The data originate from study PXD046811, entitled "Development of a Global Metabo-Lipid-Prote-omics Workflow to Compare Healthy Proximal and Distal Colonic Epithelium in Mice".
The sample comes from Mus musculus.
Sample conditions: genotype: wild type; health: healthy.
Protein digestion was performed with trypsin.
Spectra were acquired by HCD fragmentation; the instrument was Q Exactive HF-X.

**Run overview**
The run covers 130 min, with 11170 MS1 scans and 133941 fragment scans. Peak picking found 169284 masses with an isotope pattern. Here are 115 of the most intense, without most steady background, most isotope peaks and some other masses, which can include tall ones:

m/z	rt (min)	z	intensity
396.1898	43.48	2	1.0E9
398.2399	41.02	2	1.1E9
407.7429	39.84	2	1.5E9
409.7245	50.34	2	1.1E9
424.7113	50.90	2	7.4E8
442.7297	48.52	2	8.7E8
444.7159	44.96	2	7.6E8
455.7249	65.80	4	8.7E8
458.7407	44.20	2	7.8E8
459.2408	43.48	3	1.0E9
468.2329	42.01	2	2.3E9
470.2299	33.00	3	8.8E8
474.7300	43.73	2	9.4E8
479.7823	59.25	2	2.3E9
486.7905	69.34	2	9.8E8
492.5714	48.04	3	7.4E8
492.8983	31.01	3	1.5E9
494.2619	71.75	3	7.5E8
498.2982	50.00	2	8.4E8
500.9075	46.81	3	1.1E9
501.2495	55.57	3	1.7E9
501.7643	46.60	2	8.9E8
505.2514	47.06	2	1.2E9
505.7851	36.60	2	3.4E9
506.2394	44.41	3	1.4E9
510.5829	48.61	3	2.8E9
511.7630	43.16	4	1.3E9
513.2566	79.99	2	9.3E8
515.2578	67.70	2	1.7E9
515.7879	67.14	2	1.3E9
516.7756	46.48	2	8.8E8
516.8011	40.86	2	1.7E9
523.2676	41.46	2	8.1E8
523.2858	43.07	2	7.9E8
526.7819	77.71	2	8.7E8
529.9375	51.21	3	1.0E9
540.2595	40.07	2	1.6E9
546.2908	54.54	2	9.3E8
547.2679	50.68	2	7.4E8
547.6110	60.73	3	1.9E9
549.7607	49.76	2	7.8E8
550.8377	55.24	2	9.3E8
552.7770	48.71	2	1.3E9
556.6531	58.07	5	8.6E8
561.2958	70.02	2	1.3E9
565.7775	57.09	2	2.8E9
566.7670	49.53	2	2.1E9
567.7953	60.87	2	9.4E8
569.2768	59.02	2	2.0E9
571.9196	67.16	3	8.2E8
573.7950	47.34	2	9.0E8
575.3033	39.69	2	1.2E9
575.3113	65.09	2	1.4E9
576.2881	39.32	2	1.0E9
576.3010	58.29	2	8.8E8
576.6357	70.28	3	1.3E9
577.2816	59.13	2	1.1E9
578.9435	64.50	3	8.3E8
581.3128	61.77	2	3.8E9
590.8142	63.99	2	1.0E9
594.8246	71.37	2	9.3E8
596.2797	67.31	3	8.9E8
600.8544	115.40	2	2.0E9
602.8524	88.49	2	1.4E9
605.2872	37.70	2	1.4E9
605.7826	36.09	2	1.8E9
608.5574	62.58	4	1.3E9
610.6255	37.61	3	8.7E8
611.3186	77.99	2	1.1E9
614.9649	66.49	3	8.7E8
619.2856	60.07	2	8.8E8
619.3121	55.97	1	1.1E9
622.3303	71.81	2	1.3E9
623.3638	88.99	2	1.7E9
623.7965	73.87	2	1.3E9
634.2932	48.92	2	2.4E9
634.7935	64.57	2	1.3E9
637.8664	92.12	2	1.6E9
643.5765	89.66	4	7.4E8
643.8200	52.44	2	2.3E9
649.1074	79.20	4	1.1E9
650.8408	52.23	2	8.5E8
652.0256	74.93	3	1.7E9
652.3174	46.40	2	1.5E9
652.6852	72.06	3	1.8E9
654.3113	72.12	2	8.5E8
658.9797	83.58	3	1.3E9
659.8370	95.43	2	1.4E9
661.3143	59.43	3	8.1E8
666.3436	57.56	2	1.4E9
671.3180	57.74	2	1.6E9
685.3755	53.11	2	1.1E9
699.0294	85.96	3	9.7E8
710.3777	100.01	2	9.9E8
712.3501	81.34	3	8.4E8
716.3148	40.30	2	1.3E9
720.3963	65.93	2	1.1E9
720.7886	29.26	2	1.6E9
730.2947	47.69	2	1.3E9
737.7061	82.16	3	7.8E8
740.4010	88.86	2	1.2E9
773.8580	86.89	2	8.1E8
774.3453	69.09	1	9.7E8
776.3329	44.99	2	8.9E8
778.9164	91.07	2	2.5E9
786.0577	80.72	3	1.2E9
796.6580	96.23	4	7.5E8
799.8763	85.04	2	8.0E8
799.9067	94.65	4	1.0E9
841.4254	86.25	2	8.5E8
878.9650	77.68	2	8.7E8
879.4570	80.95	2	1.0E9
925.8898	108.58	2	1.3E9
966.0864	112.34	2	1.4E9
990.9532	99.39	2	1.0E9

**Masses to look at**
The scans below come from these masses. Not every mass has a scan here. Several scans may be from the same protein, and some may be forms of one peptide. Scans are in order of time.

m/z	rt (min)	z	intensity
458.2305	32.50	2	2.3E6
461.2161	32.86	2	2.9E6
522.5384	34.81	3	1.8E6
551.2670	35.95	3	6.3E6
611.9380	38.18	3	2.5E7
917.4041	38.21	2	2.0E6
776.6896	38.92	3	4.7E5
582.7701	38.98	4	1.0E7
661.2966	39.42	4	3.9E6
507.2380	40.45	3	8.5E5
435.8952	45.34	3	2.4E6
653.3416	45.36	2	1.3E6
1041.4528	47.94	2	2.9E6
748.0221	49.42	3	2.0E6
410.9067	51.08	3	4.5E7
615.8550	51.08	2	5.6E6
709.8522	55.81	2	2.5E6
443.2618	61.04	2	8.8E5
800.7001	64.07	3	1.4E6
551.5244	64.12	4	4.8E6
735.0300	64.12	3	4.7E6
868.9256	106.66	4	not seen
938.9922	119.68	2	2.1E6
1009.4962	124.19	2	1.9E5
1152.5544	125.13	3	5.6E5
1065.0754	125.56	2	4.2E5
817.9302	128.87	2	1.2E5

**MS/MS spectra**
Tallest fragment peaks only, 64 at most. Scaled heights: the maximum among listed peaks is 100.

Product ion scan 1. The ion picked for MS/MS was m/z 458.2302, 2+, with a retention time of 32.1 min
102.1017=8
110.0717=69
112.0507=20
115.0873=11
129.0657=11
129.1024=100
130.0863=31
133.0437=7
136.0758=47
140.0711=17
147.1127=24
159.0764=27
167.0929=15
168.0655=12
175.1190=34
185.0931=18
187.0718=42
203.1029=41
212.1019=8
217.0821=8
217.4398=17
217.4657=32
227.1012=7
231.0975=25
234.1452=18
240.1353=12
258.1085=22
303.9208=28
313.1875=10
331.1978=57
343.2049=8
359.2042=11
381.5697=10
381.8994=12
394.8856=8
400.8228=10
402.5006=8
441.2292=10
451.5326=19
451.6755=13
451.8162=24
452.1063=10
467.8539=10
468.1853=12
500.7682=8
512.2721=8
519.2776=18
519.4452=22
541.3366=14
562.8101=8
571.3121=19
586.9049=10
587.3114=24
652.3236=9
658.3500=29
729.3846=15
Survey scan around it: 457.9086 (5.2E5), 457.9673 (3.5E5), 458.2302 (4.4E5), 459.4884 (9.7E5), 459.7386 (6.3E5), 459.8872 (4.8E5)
Peak annotations: a2 159.0764 | y1 175.1190 | b2 187.0718 | b3 258.1085 | y3 359.2042 | y5 587.3114 | y6 658.3500 | y7 729.3846
Best hit: DAAAEVPSR
Confidence: 99%
Source protein: Chromogranin-A (Chga, P26339)

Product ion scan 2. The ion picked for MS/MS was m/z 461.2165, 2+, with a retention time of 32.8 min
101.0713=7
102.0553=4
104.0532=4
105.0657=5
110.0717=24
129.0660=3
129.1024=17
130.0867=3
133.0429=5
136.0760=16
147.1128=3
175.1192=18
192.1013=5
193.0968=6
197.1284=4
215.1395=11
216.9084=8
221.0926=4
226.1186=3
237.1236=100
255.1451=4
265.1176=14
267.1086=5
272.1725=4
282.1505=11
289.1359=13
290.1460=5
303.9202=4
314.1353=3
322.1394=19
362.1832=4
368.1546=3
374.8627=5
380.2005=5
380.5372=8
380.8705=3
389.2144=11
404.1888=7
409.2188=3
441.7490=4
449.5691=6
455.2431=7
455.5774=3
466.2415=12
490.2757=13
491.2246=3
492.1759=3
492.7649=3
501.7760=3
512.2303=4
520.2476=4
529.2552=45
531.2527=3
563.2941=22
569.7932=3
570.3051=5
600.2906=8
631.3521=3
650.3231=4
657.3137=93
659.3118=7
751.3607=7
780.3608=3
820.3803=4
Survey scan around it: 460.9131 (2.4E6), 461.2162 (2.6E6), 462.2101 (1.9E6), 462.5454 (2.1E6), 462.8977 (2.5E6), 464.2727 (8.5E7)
Peak annotations: GA-CO internal 101.0713 | GA internal 129.0660 | immonium C(cam) 133.0429 | immonium Y 136.0760 | y1 175.1192 | YG-CO internal 193.0968 | YG internal 221.0926 | GAP internal 226.1186 | a2 237.1236 | y2-NH3 255.1451 | b2 265.1176 | y2 272.1725 | b3 322.1394 | y4-NH3 512.2303 | y4 529.2552 | y5 600.2906 | y6 657.3137 | y7 820.3803
Best hit: TYGAPC[+57.0215]PR
Confidence: 99%
Source protein: 182 kDa tankyrase-1-binding protein (Tnks1bp1, P58871)

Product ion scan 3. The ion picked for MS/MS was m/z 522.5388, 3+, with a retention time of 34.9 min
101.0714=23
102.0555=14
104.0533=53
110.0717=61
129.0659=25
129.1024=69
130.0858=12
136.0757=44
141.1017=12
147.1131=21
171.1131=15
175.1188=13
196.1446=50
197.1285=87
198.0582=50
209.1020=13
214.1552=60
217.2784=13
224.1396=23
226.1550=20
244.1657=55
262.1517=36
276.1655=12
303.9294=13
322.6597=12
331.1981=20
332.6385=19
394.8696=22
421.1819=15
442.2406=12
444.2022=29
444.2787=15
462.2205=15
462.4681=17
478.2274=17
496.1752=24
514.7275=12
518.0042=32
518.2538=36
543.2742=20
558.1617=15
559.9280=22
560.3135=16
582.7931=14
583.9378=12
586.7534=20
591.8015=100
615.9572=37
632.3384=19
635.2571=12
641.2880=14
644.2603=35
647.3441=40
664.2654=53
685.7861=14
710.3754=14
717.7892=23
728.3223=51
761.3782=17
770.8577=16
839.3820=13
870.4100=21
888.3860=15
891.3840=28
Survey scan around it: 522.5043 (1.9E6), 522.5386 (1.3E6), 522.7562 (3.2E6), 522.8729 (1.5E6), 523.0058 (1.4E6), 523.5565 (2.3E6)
Peak annotations: immonium E 102.0555 | immonium M 104.0533 | immonium H 110.0717 | immonium Y 136.0757 | y1 175.1188 | y2 262.1517 | y4 478.2274 | y8²⁺ 514.7275 | y10²⁺ 586.7534 | y11-H2O²⁺ 635.2571 | y5 641.2880 | y11²⁺ 644.2603 | y12-CH4SO²⁺ 685.7861 | y12²⁺ 717.7892 | y6 728.3223 | y7 891.3840
Best hit: MM[+15.9949]N[+0.9840]GSHYSYSESR
Confidence: 75%
Competing matches: M[+15.9949]MN[+0.9840]GSHYSYSESR (20%)
The fragments leave the site open.
Source protein: Parkinson disease protein 7 homolog (Park7, Q99LX0)

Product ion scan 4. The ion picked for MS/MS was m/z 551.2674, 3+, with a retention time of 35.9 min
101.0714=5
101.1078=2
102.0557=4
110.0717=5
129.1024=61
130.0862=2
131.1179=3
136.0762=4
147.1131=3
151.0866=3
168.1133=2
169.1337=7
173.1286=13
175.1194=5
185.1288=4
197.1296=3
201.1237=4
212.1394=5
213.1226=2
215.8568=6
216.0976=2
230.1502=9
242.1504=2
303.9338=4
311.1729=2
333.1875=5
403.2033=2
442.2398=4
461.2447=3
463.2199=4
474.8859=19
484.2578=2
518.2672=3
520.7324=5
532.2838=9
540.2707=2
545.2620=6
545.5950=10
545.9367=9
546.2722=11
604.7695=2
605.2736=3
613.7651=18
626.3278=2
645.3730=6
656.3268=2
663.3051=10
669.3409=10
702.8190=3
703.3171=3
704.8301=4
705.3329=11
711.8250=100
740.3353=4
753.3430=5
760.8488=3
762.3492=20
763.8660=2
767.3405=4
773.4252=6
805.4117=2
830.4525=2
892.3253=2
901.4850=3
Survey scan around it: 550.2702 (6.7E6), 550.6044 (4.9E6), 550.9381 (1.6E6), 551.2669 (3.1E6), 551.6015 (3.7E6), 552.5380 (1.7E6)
Peak annotations: a1 101.1078 | immonium E 102.0557 | PV-CO internal 169.1337 | y1 175.1194 | PV internal 197.1296 | b2-H2O 212.1394 | b2-NH3 213.1226 | b2 230.1502 | b5²⁺ 242.1504 | y3 333.1875 | b8²⁺ 442.2398 | y7²⁺ 463.2199 | y12³⁺ 474.8859 | y8²⁺ 520.7324 | precursor-H2O³⁺ 545.2620 | precursor-NH3³⁺ 545.5950 | y10²⁺ 613.7651 | y11²⁺ 663.3051 | y12-H2O²⁺ 702.8190 | y12-NH3²⁺ 703.3171 | y12²⁺ 711.8250 | y13-H2O²⁺ 753.3430 | y13²⁺ 762.3492
Best hit: KTPVGEDRFC[+57.0215]EASR
Confidence: 99%
Source protein: 182 kDa tankyrase-1-binding protein (Tnks1bp1, P58871)
Probable co-eluting peptide: LSQQLAQASR, charge 2, m/z 551.30; its peaks: b2 201.1237 | y4 461.2447 | y5 532.2838 | y6 645.3730 | y7 773.4252 | y8 901.4850

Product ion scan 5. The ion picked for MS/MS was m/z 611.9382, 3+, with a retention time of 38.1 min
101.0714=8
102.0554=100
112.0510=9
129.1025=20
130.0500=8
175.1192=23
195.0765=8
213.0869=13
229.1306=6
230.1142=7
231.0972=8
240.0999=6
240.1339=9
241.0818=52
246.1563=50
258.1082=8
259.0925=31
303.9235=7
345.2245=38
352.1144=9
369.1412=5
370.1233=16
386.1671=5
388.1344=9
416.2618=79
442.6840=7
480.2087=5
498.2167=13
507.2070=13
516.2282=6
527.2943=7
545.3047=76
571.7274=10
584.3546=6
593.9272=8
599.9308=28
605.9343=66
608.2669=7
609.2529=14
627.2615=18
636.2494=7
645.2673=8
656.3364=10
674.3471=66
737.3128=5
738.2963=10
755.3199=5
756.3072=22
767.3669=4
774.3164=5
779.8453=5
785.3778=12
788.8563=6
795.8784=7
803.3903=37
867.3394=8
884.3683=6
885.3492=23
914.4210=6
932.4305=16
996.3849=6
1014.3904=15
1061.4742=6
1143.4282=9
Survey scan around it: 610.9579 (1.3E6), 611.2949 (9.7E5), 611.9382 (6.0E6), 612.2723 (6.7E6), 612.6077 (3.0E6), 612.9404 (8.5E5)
Peak annotations: a1 101.0714 | immonium E 102.0554 | y1 175.1192 | y2-NH3 229.1306 | a2 230.1142 | EE-CO internal 231.0972 | b2-H2O 240.0999 | b2-NH3 241.0818 | y2 246.1563 | b2 258.1082 | EE internal 259.0925 | y3 345.2245 | b3-H2O 369.1412 | b3-NH3 370.1233 | EEE internal 388.1344 | y4 416.2618 | b7-H2O²⁺ 442.6840 | b4-NH3 498.2167 | b8-H2O²⁺ 507.2070 | EEKE internal 516.2282 | y5-H2O 527.2943 | y5 545.3047 | b9-H2O²⁺ 571.7274 | precursor-H2O³⁺ 605.9343 | b5-NH3 627.2615 | b10-H2O²⁺ 636.2494 | y6-H2O 656.3364 | y6 674.3471 | b6-H2O 755.3199 | b6-NH3 756.3072 | y13-H2O²⁺ 779.8453 | y7-H2O 785.3778 | y13²⁺ 788.8563 | y7 803.3903 | b7-H2O 884.3683 | b7-NH3 885.3492 | y8-H2O 914.4210 | y8 932.4305 | b8-NH3 1014.3904 | y9 1061.4742 | b9-NH3 1143.4282
Best hit: QEEKEEEEEEEAVAR
Confidence: 99%
Source protein: Chromogranin-A (Chga, P26339)

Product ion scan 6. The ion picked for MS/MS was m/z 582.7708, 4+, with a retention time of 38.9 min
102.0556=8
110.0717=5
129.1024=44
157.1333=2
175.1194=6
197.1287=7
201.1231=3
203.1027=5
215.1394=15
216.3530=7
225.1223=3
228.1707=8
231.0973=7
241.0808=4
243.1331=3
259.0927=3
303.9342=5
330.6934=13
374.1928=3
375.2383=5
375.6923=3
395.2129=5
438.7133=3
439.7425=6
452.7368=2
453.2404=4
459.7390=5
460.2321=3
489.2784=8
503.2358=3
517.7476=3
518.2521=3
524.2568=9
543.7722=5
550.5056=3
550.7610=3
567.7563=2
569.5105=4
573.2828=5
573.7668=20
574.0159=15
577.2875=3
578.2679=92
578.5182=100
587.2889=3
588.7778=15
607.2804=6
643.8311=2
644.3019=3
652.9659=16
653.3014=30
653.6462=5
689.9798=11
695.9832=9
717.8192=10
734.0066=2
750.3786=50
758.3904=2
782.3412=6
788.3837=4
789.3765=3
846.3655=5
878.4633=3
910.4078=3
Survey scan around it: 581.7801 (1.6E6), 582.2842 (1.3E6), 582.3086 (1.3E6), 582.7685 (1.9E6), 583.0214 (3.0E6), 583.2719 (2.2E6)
Peak annotations: a1 102.0556 | immonium H 110.0717 | y1 175.1194 | LS internal 201.1231 | a2 215.1394 | b2-H2O 225.1223 | EE-CO internal 231.0973 | EE-H2O internal 241.0808 | b2 243.1331 | EE internal 259.0927 | y5²⁺ 330.6934 | b6-H2O²⁺ 374.1928 | y3 375.2383 | y6²⁺ 395.2129 | b7-H2O²⁺ 438.7133 | y7²⁺ 459.7390 | b8-H2O²⁺ 503.2358 | y8²⁺ 524.2568 | y17⁴⁺ 550.5056 | y17⁴⁺ iso1 550.7610 | b9-H2O²⁺ 567.7563 | precursor-H2O⁴⁺ 578.2679 | precursor-NH3⁴⁺ 578.5182 | y9²⁺ 588.7778 | y14³⁺ 607.2804 | y10-H2O²⁺ 644.3019 | y15³⁺ 652.9659 | y10²⁺ 653.3014 | y16³⁺ 695.9832 | y11²⁺ 717.8192 | y12²⁺ 782.3412 | y13²⁺ 846.3655 | y14²⁺ 910.4078
Best hit: ELEHKQEEEEEEEERLSR
Confidence: 99%
Source protein: Chromogranin-A (Chga, P26339)

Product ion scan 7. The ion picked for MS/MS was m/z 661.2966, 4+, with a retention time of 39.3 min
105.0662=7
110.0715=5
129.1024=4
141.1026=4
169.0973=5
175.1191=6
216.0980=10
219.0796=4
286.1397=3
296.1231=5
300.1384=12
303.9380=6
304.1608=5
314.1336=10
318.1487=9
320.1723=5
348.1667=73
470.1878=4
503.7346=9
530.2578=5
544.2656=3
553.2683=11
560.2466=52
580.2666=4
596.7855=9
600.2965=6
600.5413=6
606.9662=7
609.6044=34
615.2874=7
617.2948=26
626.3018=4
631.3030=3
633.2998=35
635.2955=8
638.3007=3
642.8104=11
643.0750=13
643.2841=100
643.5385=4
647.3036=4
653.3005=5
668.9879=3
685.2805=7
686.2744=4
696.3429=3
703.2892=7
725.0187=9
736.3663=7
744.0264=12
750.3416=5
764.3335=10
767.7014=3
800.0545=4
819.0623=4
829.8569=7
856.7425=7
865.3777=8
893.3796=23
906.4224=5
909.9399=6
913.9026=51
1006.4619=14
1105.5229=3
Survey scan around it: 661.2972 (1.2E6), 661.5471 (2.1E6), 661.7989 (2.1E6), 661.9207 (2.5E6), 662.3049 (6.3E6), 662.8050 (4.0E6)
Peak annotations: immonium H 110.0715 | y1 175.1191 | b2 216.0980 | y2 304.1608 | y4 530.2578 | y15³⁺ 609.6044 | y5 631.3030 | y16³⁺ 647.3036 | b7-H2O 685.2805 | b7 703.2892 | y13²⁺ 829.8569 | y14²⁺ 865.3777 | y15²⁺ 913.9026
Best hit: SQEGTAEIPAEC[+57.0215]QEEHSKTPEER
Confidence: 90%
Source protein: 182 kDa tankyrase-1-binding protein (Tnks1bp1, P58871)

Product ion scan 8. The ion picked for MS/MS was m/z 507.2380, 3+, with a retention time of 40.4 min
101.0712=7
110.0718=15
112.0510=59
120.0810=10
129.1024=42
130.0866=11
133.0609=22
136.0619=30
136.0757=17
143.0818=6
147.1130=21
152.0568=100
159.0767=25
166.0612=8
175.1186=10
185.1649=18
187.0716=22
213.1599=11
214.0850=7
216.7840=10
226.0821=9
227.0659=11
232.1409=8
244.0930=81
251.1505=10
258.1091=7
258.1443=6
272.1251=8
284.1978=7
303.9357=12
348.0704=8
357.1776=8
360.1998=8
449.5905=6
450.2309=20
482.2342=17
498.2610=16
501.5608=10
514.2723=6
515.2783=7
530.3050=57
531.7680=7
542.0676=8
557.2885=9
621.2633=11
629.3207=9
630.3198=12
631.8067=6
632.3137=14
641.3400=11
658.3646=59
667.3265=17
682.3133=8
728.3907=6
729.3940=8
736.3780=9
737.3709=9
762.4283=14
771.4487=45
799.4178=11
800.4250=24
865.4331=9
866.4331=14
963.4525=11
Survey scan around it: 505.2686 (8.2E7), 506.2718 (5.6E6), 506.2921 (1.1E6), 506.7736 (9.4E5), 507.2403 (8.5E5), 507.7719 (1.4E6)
Against scan 1, the neutral mass is about 604.25 Da heavier. The peaks in common include scan 1's b2 and b3. Shifted by that mass: scan 1's y3 to 963.4525 (y8 here).
Peak annotations: y1-H2O 129.1024 | y1-NH3 130.0866 | y1 147.1130 | a2 159.0767 | b2 187.0716 | b3 258.1091 | y2-H2O 258.1443 | y8²⁺ 482.2342 | precursor-NH3³⁺ 501.5608 | y9²⁺ 531.7680 | y11²⁺ 631.8067 | y12²⁺ 667.3265 | y8 963.4525
Best hit: DAAAEVPSRDTMEK
Confidence: 90%
Source protein: Chromogranin-A (Chga, P26339)

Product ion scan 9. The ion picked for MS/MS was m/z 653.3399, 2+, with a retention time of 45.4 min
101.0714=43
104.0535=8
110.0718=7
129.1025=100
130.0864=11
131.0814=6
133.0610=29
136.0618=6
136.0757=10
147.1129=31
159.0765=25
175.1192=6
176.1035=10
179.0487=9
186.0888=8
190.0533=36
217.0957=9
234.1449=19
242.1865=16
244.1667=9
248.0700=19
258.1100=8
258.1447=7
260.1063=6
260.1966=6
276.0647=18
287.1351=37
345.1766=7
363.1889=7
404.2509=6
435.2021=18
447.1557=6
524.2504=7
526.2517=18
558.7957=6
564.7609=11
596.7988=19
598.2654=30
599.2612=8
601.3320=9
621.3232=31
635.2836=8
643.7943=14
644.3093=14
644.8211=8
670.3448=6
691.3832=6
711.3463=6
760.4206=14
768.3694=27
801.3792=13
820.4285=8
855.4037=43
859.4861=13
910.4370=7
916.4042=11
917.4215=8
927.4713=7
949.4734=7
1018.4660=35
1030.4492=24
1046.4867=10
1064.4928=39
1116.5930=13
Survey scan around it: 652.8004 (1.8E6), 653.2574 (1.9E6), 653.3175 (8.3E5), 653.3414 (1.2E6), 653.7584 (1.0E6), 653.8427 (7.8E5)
Peak annotations: immonium M 104.0535 | y1-H2O 129.1025 | y1-NH3 130.0864 | y1 147.1129 | b2 242.1865 | y2 260.1966 | y11²⁺ 596.7988 | b5-NH3 598.2654 | precursor-NH3²⁺ 644.8211 | y7 691.3832 | y8 820.4285 | y9 949.4734 | b10 1046.4867 | y10 1064.4928
Best hit: LKDEEMSAAAIK
Confidence: 99%
Source protein: Rho-associated protein kinase 2 (Rock2, P70336)
Probable co-eluting peptide: TGQYSGIYGC[+57.0215]AK, charge 2, m/z 652.80; its peaks: b2 159.0765 | b3 287.1351 | y4 435.2021 | y6 711.3463 | y7 768.3694 | y8 855.4037 | y9 1018.4660

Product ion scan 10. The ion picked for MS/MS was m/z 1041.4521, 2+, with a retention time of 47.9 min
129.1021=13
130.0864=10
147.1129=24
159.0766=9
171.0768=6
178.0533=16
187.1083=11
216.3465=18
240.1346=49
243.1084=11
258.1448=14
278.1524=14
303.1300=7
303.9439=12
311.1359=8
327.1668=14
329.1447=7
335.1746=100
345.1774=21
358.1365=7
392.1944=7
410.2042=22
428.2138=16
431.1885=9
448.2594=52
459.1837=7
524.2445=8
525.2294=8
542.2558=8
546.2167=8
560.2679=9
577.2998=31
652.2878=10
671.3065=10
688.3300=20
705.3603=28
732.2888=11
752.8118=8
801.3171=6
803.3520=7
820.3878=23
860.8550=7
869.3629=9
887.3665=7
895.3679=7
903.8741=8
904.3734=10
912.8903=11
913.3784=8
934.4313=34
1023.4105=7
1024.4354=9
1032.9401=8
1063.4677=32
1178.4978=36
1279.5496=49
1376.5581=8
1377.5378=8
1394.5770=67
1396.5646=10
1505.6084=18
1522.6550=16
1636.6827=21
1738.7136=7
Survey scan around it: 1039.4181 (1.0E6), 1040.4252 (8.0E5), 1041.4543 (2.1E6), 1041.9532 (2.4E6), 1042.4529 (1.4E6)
Peak annotations: y1-H2O 129.1021 | y1-NH3 130.0864 | y1 147.1129 | b2 159.0766 | SV internal 187.1083 | b3-H2O 240.1346 | NQ internal 243.1084 | b3 258.1448 | y2 278.1524 | STN internal 303.1300 | b4-H2O 327.1668 | y3 335.1746 | b4 345.1774 | NQD internal 358.1365 | b5-H2O 428.2138 | STNQ internal 431.1885 | y4 448.2594 | TNQD internal 459.1837 | b6-H2O 542.2558 | b6 560.2679 | y5 577.2998 | b7-NH3 671.3065 | b7 688.3300 | y6 705.3603 | y13-H2O²⁺ 752.8118 | b8 803.3520 | y7 820.3878 | y15-NH3²⁺ 860.8550 | y15²⁺ 869.3629 | b9-NH3 887.3665 | y16-H2O²⁺ 903.8741 | y16-NH3²⁺ 904.3734 | y16²⁺ 912.8903 | y8 934.4313 | precursor-NH3²⁺ 1032.9401 | y9 1063.4677 | y10 1178.4978 | y11 1279.5496 | y12-H2O 1376.5581 | b13 1377.5378 | y12 1394.5770 | b14 1505.6084 | y14 1636.6827
Best hit: ASVSTNQDTDENDQELGMK
Confidence: 99%
Source protein: 182 kDa tankyrase-1-binding protein (Tnks1bp1, P58871)

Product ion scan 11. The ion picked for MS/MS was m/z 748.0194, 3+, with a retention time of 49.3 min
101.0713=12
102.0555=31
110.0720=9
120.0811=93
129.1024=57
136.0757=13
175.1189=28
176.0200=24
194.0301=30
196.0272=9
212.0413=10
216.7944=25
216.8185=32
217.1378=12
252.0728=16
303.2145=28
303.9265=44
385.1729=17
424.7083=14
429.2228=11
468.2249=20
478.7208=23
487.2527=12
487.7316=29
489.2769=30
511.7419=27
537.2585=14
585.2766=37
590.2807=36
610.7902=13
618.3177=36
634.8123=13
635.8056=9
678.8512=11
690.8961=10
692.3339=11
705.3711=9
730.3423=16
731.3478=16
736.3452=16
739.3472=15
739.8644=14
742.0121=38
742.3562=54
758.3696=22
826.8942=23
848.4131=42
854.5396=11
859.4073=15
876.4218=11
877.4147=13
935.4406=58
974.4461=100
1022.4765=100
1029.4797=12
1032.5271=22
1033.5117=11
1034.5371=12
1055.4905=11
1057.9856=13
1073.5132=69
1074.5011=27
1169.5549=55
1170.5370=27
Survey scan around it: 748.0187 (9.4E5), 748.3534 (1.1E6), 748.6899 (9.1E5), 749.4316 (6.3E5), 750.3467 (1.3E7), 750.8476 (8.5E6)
Peak annotations: immonium E 102.0555 | immonium F 120.0811 | y1 175.1189 | y2 303.2145 | PATD internal 385.1729 | y7²⁺ 424.7083 | y8²⁺ 468.2249 | b10-H2O²⁺ 478.7208 | b10²⁺ 487.7316 | y4 489.2769 | y9²⁺ 511.7419 | b11²⁺ 537.2585 | y10²⁺ 585.2766 | b6 590.2807 | b12²⁺ 610.7902 | y5 618.3177 | y11²⁺ 634.8123 | y12²⁺ 692.3339 | y6-NH3 730.3423 | b15-H2O²⁺ 739.3472 | precursor-H2O³⁺ 742.0121 | precursor-NH3³⁺ 742.3562 | b8 758.3696 | y15²⁺ 826.8942 | y7 848.4131 | b9 859.4073 | y16²⁺ 877.4147 | y8 935.4406 | b10 974.4461 | y9 1022.4765 | b11-H2O 1055.4905 | b11 1073.5132 | y10 1169.5549
Best hit: KGSSETPATDVFSSTEEGEKR
Confidence: 99%
Source protein: 26S proteasome non-ATPase regulatory subunit 12 (Psmd12, Q9D8W5)

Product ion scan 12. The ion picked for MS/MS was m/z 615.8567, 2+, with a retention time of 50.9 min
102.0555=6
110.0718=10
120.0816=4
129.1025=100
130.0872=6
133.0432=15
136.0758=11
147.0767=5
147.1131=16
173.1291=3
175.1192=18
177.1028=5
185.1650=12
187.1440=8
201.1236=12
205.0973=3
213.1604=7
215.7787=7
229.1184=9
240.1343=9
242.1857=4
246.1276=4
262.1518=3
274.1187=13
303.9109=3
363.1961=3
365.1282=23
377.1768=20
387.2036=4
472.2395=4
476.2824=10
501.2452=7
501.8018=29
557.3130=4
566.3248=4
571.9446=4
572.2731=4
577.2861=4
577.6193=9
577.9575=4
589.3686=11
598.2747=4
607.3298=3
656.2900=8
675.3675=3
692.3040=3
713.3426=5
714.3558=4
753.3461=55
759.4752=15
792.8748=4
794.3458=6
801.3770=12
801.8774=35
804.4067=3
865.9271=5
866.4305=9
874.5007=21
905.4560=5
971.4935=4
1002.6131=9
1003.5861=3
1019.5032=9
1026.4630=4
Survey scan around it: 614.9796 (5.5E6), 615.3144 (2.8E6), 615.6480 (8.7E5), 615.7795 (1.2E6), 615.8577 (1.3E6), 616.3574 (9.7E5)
Peak annotations: immonium E 102.0555 | y1 175.1192 | a2 201.1236 | b2 229.1184 | y2 262.1518 | y3 363.1961 | b4 472.2395 | y4 476.2824 | y9²⁺ 501.8018 | y10-H2O²⁺ 557.3130 | y10²⁺ 566.3248 | y5 589.3686 | y7 759.4752 | y8 874.5007
Best hit: VEKDGLILTSR
Confidence: 99%
Source protein: Parkinson disease protein 7 homolog (Park7, Q99LX0)
Probable co-eluting peptide: GFC[+57.0215]LPPHC[+57.0215]SR, charge 2, m/z 615.78; its peaks: b2 205.0973 | b3 365.1282 | y5 656.2900 | y6 753.3461 | y7 866.4305 | y8 1026.4630

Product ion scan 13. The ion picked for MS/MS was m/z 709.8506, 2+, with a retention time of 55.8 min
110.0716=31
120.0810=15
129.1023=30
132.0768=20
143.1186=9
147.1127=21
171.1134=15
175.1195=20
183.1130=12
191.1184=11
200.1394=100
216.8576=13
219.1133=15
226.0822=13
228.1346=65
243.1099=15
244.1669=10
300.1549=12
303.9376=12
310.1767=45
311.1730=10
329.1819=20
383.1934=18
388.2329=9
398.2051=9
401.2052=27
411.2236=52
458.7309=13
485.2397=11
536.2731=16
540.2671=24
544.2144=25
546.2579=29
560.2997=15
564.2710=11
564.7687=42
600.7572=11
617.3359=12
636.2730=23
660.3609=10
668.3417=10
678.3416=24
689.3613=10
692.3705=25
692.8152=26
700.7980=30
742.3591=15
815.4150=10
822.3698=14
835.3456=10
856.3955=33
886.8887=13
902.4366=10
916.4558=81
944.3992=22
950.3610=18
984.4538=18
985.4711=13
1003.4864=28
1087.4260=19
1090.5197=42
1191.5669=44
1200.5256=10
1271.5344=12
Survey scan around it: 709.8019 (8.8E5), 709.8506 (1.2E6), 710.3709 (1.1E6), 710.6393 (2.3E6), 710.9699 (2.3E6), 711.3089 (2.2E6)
Peak annotations: y1-H2O 129.1023 | y1 147.1127 | a2 200.1394 | b2 228.1346 | DLA internal 300.1549 | b3-H2O 311.1730 | b3 329.1819 | b4-H2O 398.2051 | y9²⁺ 458.7309 | b5-H2O 485.2397 | y9 916.4558 | y10-H2O 985.4711 | y10 1003.4864 | y11 1090.5197 | y12 1191.5669
Best hit: NLTSSPAMNGDLAK
Confidence: 90%
Source protein: 182 kDa tankyrase-1-binding protein (Tnks1bp1, P58871)

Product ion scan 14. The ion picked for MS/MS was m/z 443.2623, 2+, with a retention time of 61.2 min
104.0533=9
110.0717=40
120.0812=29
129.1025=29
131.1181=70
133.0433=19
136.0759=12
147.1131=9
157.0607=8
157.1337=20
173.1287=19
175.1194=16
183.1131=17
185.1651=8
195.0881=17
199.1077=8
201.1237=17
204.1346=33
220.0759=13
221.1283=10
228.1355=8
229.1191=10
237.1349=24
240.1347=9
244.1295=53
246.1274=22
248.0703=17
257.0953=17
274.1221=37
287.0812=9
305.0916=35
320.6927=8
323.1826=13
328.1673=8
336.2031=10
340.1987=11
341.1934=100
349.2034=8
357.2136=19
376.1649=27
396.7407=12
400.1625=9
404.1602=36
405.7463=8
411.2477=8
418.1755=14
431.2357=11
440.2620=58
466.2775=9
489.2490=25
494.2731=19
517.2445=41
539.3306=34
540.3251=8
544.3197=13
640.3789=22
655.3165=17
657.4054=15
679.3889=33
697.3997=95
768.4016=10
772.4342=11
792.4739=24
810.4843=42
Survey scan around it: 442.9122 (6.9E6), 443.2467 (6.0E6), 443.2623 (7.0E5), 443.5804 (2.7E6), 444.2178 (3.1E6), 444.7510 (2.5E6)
Peak annotations: y1 175.1194 | a2 201.1237 | b2 229.1191 | y5-NH3²⁺ 320.6927 | y3 431.2357 | y4 544.3197 | y5-NH3 640.3789 | y5 657.4054 | y6 772.4342
Best hit: LDLLQQR
Confidence: 90%
Source protein: E3 ubiquitin-protein ligase CBL (Cbl, P22682) (or a close relative)
Probable co-eluting peptide: LC[+57.0215]SGVLGTVVHGK, charge 3, m/z 442.91; its peaks: y1 147.1131 | y2 204.1346 | b2 274.1221 | y3 341.1934 | b4 418.1755 | y4 440.2620 | b5 517.2445 | y5 539.3306 | y7 697.3997 | y8 810.4843

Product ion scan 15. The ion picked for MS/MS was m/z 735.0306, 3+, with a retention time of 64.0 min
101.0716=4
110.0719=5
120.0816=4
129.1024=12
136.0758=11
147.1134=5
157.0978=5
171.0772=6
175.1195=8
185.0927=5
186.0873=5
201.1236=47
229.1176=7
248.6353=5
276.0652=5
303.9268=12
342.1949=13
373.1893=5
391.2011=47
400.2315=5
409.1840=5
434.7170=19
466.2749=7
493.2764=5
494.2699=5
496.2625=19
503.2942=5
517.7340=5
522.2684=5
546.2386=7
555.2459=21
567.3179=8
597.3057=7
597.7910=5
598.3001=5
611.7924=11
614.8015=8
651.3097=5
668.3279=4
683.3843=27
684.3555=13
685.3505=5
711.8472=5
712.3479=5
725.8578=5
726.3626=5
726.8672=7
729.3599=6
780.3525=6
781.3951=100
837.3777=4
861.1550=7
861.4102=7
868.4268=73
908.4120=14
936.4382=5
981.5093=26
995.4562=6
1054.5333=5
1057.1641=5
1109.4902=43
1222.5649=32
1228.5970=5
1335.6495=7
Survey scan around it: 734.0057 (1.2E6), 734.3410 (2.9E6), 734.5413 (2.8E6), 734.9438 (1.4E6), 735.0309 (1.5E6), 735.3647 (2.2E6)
Peak annotations: immonium H 110.0719 | VG-CO internal 129.1024 | VG internal 157.0978 | y1 175.1195 | SP internal 185.0927 | LS internal 201.1236 | y4²⁺ 248.6353 | y7²⁺ 391.2011 | b4 409.1840 | y8²⁺ 434.7170 | a5 494.2699 | y4 496.2625 | b11-H2O²⁺ 517.7340 | b5 522.2684 | b12-H2O²⁺ 546.2386 | b12²⁺ 555.2459 | y5 597.3057 | b13²⁺ 611.7924 | b6 651.3097 | b14²⁺ 668.3279 | b15²⁺ 711.8472 | b15²⁺ iso1 712.3479 | precursor-NH3³⁺ 729.3599 | b7 780.3525 | y7 781.3951 | b8 837.3777 | y8 868.4268 | b9 908.4120 | y9 981.5093 | b10 995.4562 | b12 1109.4902 | b13 1222.5649 | b14 1335.6495
Best hit: DVGHLEEGASGGLLSPSTPHSR
Confidence: 99%
Source protein: 182 kDa tankyrase-1-binding protein (Tnks1bp1, P58871)

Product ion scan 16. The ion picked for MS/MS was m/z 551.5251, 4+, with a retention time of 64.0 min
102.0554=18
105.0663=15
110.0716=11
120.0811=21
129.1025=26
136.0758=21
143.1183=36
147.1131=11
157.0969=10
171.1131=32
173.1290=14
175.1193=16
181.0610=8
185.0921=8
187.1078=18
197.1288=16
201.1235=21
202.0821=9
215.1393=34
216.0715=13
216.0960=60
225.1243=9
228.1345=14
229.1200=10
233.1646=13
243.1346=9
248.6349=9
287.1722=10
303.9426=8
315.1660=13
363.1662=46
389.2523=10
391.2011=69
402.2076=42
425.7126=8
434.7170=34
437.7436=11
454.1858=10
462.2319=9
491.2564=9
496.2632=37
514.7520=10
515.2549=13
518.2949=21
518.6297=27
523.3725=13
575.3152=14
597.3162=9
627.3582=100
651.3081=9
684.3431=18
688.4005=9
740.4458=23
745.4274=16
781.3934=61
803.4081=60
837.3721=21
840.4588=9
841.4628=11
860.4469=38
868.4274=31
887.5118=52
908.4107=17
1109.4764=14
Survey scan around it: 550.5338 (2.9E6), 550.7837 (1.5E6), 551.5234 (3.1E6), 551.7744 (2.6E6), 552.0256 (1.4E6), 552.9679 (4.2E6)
Same neutral mass as scan 15, at another charge and at about the same time. Shared peaks include scan 15's y1, y4, y4²⁺, y5, y7, y7²⁺, y8 and y8²⁺.
Peak annotations: immonium E 102.0554 | immonium H 110.0716 | y1 175.1193 | a2 187.1078 | SGG internal 202.0821 | GGL internal 228.1345 | y4²⁺ 248.6349 | SGGL internal 315.1660 | y7²⁺ 391.2011 | y8-H2O²⁺ 425.7126 | y8²⁺ 434.7170 | y9²⁺ 491.2564 | y4 496.2632 | y5 597.3162 | b6 651.3081 | y6 684.3431 | y7 781.3934 | b8 837.3721 | y8 868.4274 | b9 908.4107 | b12 1109.4764
Best hit: DVGHLEEGASGGLLSPSTPHSR
Confidence: 99%
Source protein: 182 kDa tankyrase-1-binding protein (Tnks1bp1, P58871)
Probable co-eluting peptide: SQFLPINQR, charge 2, m/z 551.81; its peaks: b2 216.0960 | b3 363.1662 | y5 627.3582 | y6 740.4458 | y7 887.5118

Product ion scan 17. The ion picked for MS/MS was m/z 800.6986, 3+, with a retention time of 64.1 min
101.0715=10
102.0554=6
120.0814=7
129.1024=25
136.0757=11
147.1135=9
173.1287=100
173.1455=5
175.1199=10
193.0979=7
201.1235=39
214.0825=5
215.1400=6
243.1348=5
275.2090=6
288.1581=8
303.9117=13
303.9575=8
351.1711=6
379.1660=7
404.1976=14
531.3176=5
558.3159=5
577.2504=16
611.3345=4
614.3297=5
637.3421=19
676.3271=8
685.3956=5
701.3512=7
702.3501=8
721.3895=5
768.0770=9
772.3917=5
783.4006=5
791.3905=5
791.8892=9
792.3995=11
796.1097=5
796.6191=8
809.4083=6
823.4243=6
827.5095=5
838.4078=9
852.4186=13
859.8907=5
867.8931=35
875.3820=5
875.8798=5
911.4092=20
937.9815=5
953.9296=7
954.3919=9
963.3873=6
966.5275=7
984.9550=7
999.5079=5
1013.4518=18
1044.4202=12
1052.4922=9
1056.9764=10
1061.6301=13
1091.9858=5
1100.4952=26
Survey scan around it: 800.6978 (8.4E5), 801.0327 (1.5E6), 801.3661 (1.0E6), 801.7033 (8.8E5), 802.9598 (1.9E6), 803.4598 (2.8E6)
Peak annotations: immonium Q 101.0715 | immonium E 102.0554 | immonium F 120.0814 | y1-H2O 129.1024 | y1 147.1135 | a2 173.1287 | b2 201.1235 | y2 275.2090 | b3 288.1581 | SSGF internal 379.1660 | y6-H2O 791.3905 | y6 809.4083 | y14²⁺ 867.8931 | y15²⁺ 911.4092 | y16²⁺ 984.9550 | y17²⁺ 1013.4518 | y8 1052.4922 | y18²⁺ 1056.9764 | y19-NH3²⁺ 1091.9858 | y19²⁺ 1100.4952
Best hit: SLSSGFSPEEAQQQDEEFEKK
Confidence: 99%
Source protein: 182 kDa tankyrase-1-binding protein (Tnks1bp1, P58871)

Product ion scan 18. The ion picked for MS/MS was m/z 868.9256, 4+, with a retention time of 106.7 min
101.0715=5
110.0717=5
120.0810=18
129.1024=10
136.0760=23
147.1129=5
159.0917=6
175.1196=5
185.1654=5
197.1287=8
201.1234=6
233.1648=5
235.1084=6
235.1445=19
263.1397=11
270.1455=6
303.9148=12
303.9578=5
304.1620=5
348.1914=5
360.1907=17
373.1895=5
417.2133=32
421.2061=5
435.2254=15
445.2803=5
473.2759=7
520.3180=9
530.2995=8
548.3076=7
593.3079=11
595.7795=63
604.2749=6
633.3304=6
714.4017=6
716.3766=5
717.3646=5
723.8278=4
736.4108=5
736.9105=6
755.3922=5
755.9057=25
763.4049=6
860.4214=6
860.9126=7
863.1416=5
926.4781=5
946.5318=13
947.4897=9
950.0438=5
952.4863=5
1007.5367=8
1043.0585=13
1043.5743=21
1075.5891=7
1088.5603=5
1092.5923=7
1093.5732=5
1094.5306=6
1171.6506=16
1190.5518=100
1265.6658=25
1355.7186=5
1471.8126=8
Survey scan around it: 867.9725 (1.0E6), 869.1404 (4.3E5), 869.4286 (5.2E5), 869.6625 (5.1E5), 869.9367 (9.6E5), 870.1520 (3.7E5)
Peak annotations: immonium Q 101.0715 | y1 175.1196 | y2 304.1620 | b3 373.1895 | y5 604.2749 | y6 717.3646 | y12²⁺ 723.8278
Best hit: C[+57.0215]VLEVISDSLSKPSPMPVSPEC[+57.0215]LETLQGDER
Confidence: 60%
Source protein: Chromogranin-A (Chga, P26339), if the peptide is right

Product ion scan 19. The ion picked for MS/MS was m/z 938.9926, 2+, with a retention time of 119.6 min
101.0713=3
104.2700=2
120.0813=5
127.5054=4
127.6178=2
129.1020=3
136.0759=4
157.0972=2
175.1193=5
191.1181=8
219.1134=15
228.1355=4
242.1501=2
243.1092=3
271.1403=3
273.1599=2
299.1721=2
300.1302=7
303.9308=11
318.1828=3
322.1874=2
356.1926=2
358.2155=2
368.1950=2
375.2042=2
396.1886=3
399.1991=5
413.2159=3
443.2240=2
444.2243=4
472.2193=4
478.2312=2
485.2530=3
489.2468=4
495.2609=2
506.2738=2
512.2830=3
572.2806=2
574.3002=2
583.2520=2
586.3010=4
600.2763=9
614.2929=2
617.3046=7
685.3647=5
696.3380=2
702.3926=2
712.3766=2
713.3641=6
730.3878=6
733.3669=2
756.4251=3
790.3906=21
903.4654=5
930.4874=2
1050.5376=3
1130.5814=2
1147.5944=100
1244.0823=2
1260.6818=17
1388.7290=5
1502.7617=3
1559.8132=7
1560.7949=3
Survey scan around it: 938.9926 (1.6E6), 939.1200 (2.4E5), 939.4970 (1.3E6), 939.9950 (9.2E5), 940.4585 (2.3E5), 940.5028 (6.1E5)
Peak annotations: immonium Q 101.0713 | immonium F 120.0813 | VG-CO internal 129.1020 | immonium Y 136.0759 | VG internal 157.0972 | y1 175.1193 | a2 191.1181 | b2 219.1134 | QL internal 242.1501 | NQ internal 243.1092 | VGN internal 271.1403 | GNQ internal 300.1302 | b3 318.1828 | y2 322.1874 | NQL internal 356.1926 | LPF internal 358.2155 | b4 375.2042 | VGNQ internal 399.1991 | GNQL internal 413.2159 | b5-NH3 472.2193 | y3 485.2530 | b5 489.2468 | y9²⁺ 574.3002 | y4 586.3010 | b6-NH3 600.2763 | b6 617.3046 | a7 702.3926 | b7-H2O 712.3766 | b7-NH3 713.3641 | b7 730.3878 | y5 733.3669 | y6 790.3906 | y7 903.4654 | precursor-NH3²⁺ 930.4874 | y8 1050.5376 | y9-NH3 1130.5814 | y9 1147.5944 | y10 1260.6818 | y11 1388.7290 | y13 1559.8132
Best hit: AFVGNQLPFIGFTYFR
Confidence: 99%
Source protein: Rho-associated protein kinase 2 (Rock2, P70336)

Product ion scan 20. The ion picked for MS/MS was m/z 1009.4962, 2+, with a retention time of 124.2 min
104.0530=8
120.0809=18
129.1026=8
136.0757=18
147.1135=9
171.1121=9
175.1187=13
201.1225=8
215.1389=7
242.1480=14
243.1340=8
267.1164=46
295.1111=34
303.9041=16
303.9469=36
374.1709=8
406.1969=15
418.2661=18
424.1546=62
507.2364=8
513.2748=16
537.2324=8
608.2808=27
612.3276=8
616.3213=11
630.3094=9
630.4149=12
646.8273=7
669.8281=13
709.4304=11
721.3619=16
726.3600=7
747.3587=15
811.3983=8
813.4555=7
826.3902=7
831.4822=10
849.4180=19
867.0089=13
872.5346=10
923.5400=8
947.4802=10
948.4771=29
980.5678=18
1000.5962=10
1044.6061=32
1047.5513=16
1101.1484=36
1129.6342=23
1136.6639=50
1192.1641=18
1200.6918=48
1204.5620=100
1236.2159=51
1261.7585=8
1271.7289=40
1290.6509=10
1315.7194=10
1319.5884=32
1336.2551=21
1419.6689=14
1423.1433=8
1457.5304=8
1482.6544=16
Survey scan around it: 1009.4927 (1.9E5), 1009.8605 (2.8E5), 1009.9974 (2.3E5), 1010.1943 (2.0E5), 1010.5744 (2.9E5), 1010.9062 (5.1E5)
Peak annotations: b2 171.1121 | y1 175.1187 | b3 242.1480 | y3 507.2364 | y4 608.2808 | y5 721.3619 | y6 849.4180 | y7 948.4771 | y8 1047.5513 | y10 1290.6509 | y11 1419.6689
Best hit: GLAEDIENEVVQITW[+31.9898]NR
Confidence: 40%
Source protein: 116 kDa U5 small nuclear ribonucleoprotein component (Eftud2, O08810), if the peptide is right

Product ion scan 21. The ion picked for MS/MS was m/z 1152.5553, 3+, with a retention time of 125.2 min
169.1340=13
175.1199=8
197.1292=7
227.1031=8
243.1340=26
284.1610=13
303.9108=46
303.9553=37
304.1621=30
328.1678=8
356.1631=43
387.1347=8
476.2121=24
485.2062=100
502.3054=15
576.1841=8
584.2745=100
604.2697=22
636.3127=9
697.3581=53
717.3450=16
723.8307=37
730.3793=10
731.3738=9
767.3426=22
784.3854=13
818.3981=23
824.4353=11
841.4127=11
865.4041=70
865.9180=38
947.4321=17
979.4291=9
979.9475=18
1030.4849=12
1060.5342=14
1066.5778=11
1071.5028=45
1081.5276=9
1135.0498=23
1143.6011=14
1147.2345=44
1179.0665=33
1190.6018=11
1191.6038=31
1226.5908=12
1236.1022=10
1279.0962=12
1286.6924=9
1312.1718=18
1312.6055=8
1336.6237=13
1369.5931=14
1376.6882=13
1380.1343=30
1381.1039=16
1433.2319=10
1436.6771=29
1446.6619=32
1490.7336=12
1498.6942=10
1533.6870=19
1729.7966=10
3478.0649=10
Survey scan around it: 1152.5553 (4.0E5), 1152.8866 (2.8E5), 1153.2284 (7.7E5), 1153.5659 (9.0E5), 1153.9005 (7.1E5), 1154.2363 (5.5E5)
Peak annotations: PV-CO internal 169.1340 | y1 175.1199 | PV internal 197.1292 | PE internal 227.1031 | LE internal 243.1340 | PVS internal 284.1610 | y2 304.1621 | a3 328.1678 | b3 356.1631 | PEC[+57.0215] internal 387.1347 | y4 476.2121 | b4 485.2062 | b5 584.2745 | y5 604.2697 | b6 697.3581 | y6 717.3450 | y12²⁺ 723.8307 | y13²⁺ 767.3426 | b7 784.3854 | y7 818.3981 | y15²⁺ 865.4041 | y8 947.4321 | y9 1060.5342 | y19²⁺ 1071.5028 | b10-H2O 1081.5276 | y21²⁺ 1179.0665 | y22-H2O²⁺ 1226.5908 | y23²⁺ 1279.0962 | y24²⁺ 1336.6237 | y25²⁺ 1380.1343 | y26²⁺ 1436.6771 | y12 1446.6619 | b27²⁺ 1490.7336 | y13 1533.6870 | y15 1729.7966
Best hit: C[+39.9949]VLEVISDSLSKPSPMPVSPEC[+57.0215]LETLQGDER
Confidence: 70%
Source protein: Chromogranin-A (Chga, P26339), if the peptide is right

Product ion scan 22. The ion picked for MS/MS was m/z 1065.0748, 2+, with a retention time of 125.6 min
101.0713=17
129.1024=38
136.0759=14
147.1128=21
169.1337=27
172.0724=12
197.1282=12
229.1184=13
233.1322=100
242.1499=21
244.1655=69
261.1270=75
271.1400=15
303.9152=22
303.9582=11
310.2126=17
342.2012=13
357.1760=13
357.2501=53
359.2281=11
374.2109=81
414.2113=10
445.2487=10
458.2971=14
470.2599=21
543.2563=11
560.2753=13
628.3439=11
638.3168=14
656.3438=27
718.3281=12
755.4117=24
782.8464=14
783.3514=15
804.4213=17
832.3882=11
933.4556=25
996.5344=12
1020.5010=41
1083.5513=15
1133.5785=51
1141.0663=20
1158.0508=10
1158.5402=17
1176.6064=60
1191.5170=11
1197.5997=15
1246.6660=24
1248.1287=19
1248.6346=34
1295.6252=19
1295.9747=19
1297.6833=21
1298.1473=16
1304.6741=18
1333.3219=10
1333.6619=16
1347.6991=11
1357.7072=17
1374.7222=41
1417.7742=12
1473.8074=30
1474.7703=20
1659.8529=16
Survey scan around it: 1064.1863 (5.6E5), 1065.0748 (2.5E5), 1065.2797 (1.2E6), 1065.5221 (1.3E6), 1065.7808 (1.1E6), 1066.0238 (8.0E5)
Peak annotations: immonium Q 101.0713 | b2 229.1184 | b3 342.2012 | b4 470.2599 | b6-H2O 638.3168 | b13-NH3²⁺ 755.4117 | y11-NH3 1357.7072 | y11 1374.7222 | y12 1473.8074 | y14 1659.8529
Best hit: EVIQGEVKC[+57.0215]LKLELDAER
Confidence: 40%
Source protein: Centrosome-associated protein CEP250 (Cep250, Q60952), if the peptide is right

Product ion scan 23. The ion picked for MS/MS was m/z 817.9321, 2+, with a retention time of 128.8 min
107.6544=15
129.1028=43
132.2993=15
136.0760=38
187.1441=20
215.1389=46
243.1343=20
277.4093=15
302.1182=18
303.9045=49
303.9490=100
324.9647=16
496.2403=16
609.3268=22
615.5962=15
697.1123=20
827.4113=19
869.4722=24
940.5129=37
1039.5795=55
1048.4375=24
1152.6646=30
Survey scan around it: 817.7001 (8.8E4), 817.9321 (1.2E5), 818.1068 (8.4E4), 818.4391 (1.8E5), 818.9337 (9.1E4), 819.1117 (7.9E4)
Peak annotations: y1-H2O 129.1028 | immonium Y 136.0760 | b3-H2O 302.1182 | y4 496.2403 | y5 609.3268 | y7 869.4722 | y8 940.5129 | y9 1039.5795 | y10 1152.6646
Best hit: MSTYLVAFIISDFK
Confidence: 90%
Source protein: Endoplasmic reticulum aminopeptidase 1 (Erap1, Q9EQH2)

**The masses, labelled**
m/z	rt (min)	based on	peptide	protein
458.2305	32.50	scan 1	DAAAEVPSR	Chga
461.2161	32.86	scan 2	TYGAPC[+57.0215]PR	Tnks1bp1
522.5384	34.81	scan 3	MM[+15.9949]N[+0.9840]GSHYSYSESR (site uncertain)	Park7
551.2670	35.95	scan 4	KTPVGEDRFC[+57.0215]EASR	Tnks1bp1
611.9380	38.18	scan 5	QEEKEEEEEEEAVAR	Chga
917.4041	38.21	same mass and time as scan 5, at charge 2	QEEKEEEEEEEAVAR	Chga
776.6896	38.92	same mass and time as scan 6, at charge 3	ELEHKQEEEEEEEERLSR	Chga
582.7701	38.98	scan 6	ELEHKQEEEEEEEERLSR	Chga
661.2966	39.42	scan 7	SQEGTAEIPAEC[+57.0215]QEEHSKTPEER	Tnks1bp1
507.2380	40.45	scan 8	DAAAEVPSRDTMEK	Chga
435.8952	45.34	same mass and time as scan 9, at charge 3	LKDEEMSAAAIK	Rock2
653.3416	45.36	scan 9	LKDEEMSAAAIK	Rock2
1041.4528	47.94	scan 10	ASVSTNQDTDENDQELGMK	Tnks1bp1
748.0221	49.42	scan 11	KGSSETPATDVFSSTEEGEKR	Psmd12
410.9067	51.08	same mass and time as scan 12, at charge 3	VEKDGLILTSR	Park7
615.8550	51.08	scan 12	VEKDGLILTSR	Park7
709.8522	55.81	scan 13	NLTSSPAMNGDLAK	Tnks1bp1
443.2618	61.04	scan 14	LDLLQQR	Cbl (or a close relative)
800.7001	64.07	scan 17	SLSSGFSPEEAQQQDEEFEKK	Tnks1bp1
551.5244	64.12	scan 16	DVGHLEEGASGGLLSPSTPHSR	Tnks1bp1
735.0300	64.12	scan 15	DVGHLEEGASGGLLSPSTPHSR	Tnks1bp1
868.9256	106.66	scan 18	C[+57.0215]VLEVISDSLSKPSPMPVSPEC[+57.0215]LETLQGDER (uncertain)	Chga, if the peptide is right
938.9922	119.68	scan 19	AFVGNQLPFIGFTYFR	Rock2
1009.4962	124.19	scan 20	GLAEDIENEVVQITW[+31.9898]NR (only a guess)	Eftud2, if the peptide is right
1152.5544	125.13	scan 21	C[+39.9949]VLEVISDSLSKPSPMPVSPEC[+57.0215]LETLQGDER (uncertain)	Chga, if the peptide is right
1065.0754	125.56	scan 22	EVIQGEVKC[+57.0215]LKLELDAER (only a guess)	Cep250, if the peptide is right
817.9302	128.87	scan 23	MSTYLVAFIISDFK	Erap1

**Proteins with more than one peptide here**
- Scans 1, 5, 6 and 8: 4 peptides of Chromogranin-A (Chga, P26339). These scans cover residues 139-152, 235-249 and 334-351 of its 463 residues. Scans 18 and 21 may belong here too.
- Scans 2, 4, 7, 10, 13, 15, 16 and 17: 7 peptides of 182 kDa tankyrase-1-binding protein (Tnks1bp1, P58871). These scans cover residues 201-208, 220-256, 886-904 and 974-1029 of its 1720 residues.
- Scans 3 and 12: 2 peptides of Parkinson disease protein 7 homolog (Park7, Q99LX0). These scans cover residues 133-156 of its 189 residues.
- Scans 9 and 19: 2 peptides of Rho-associated protein kinase 2 (Rock2, P70336). These scans cover residues 402-417 and 1006-1017 of its 1388 residues.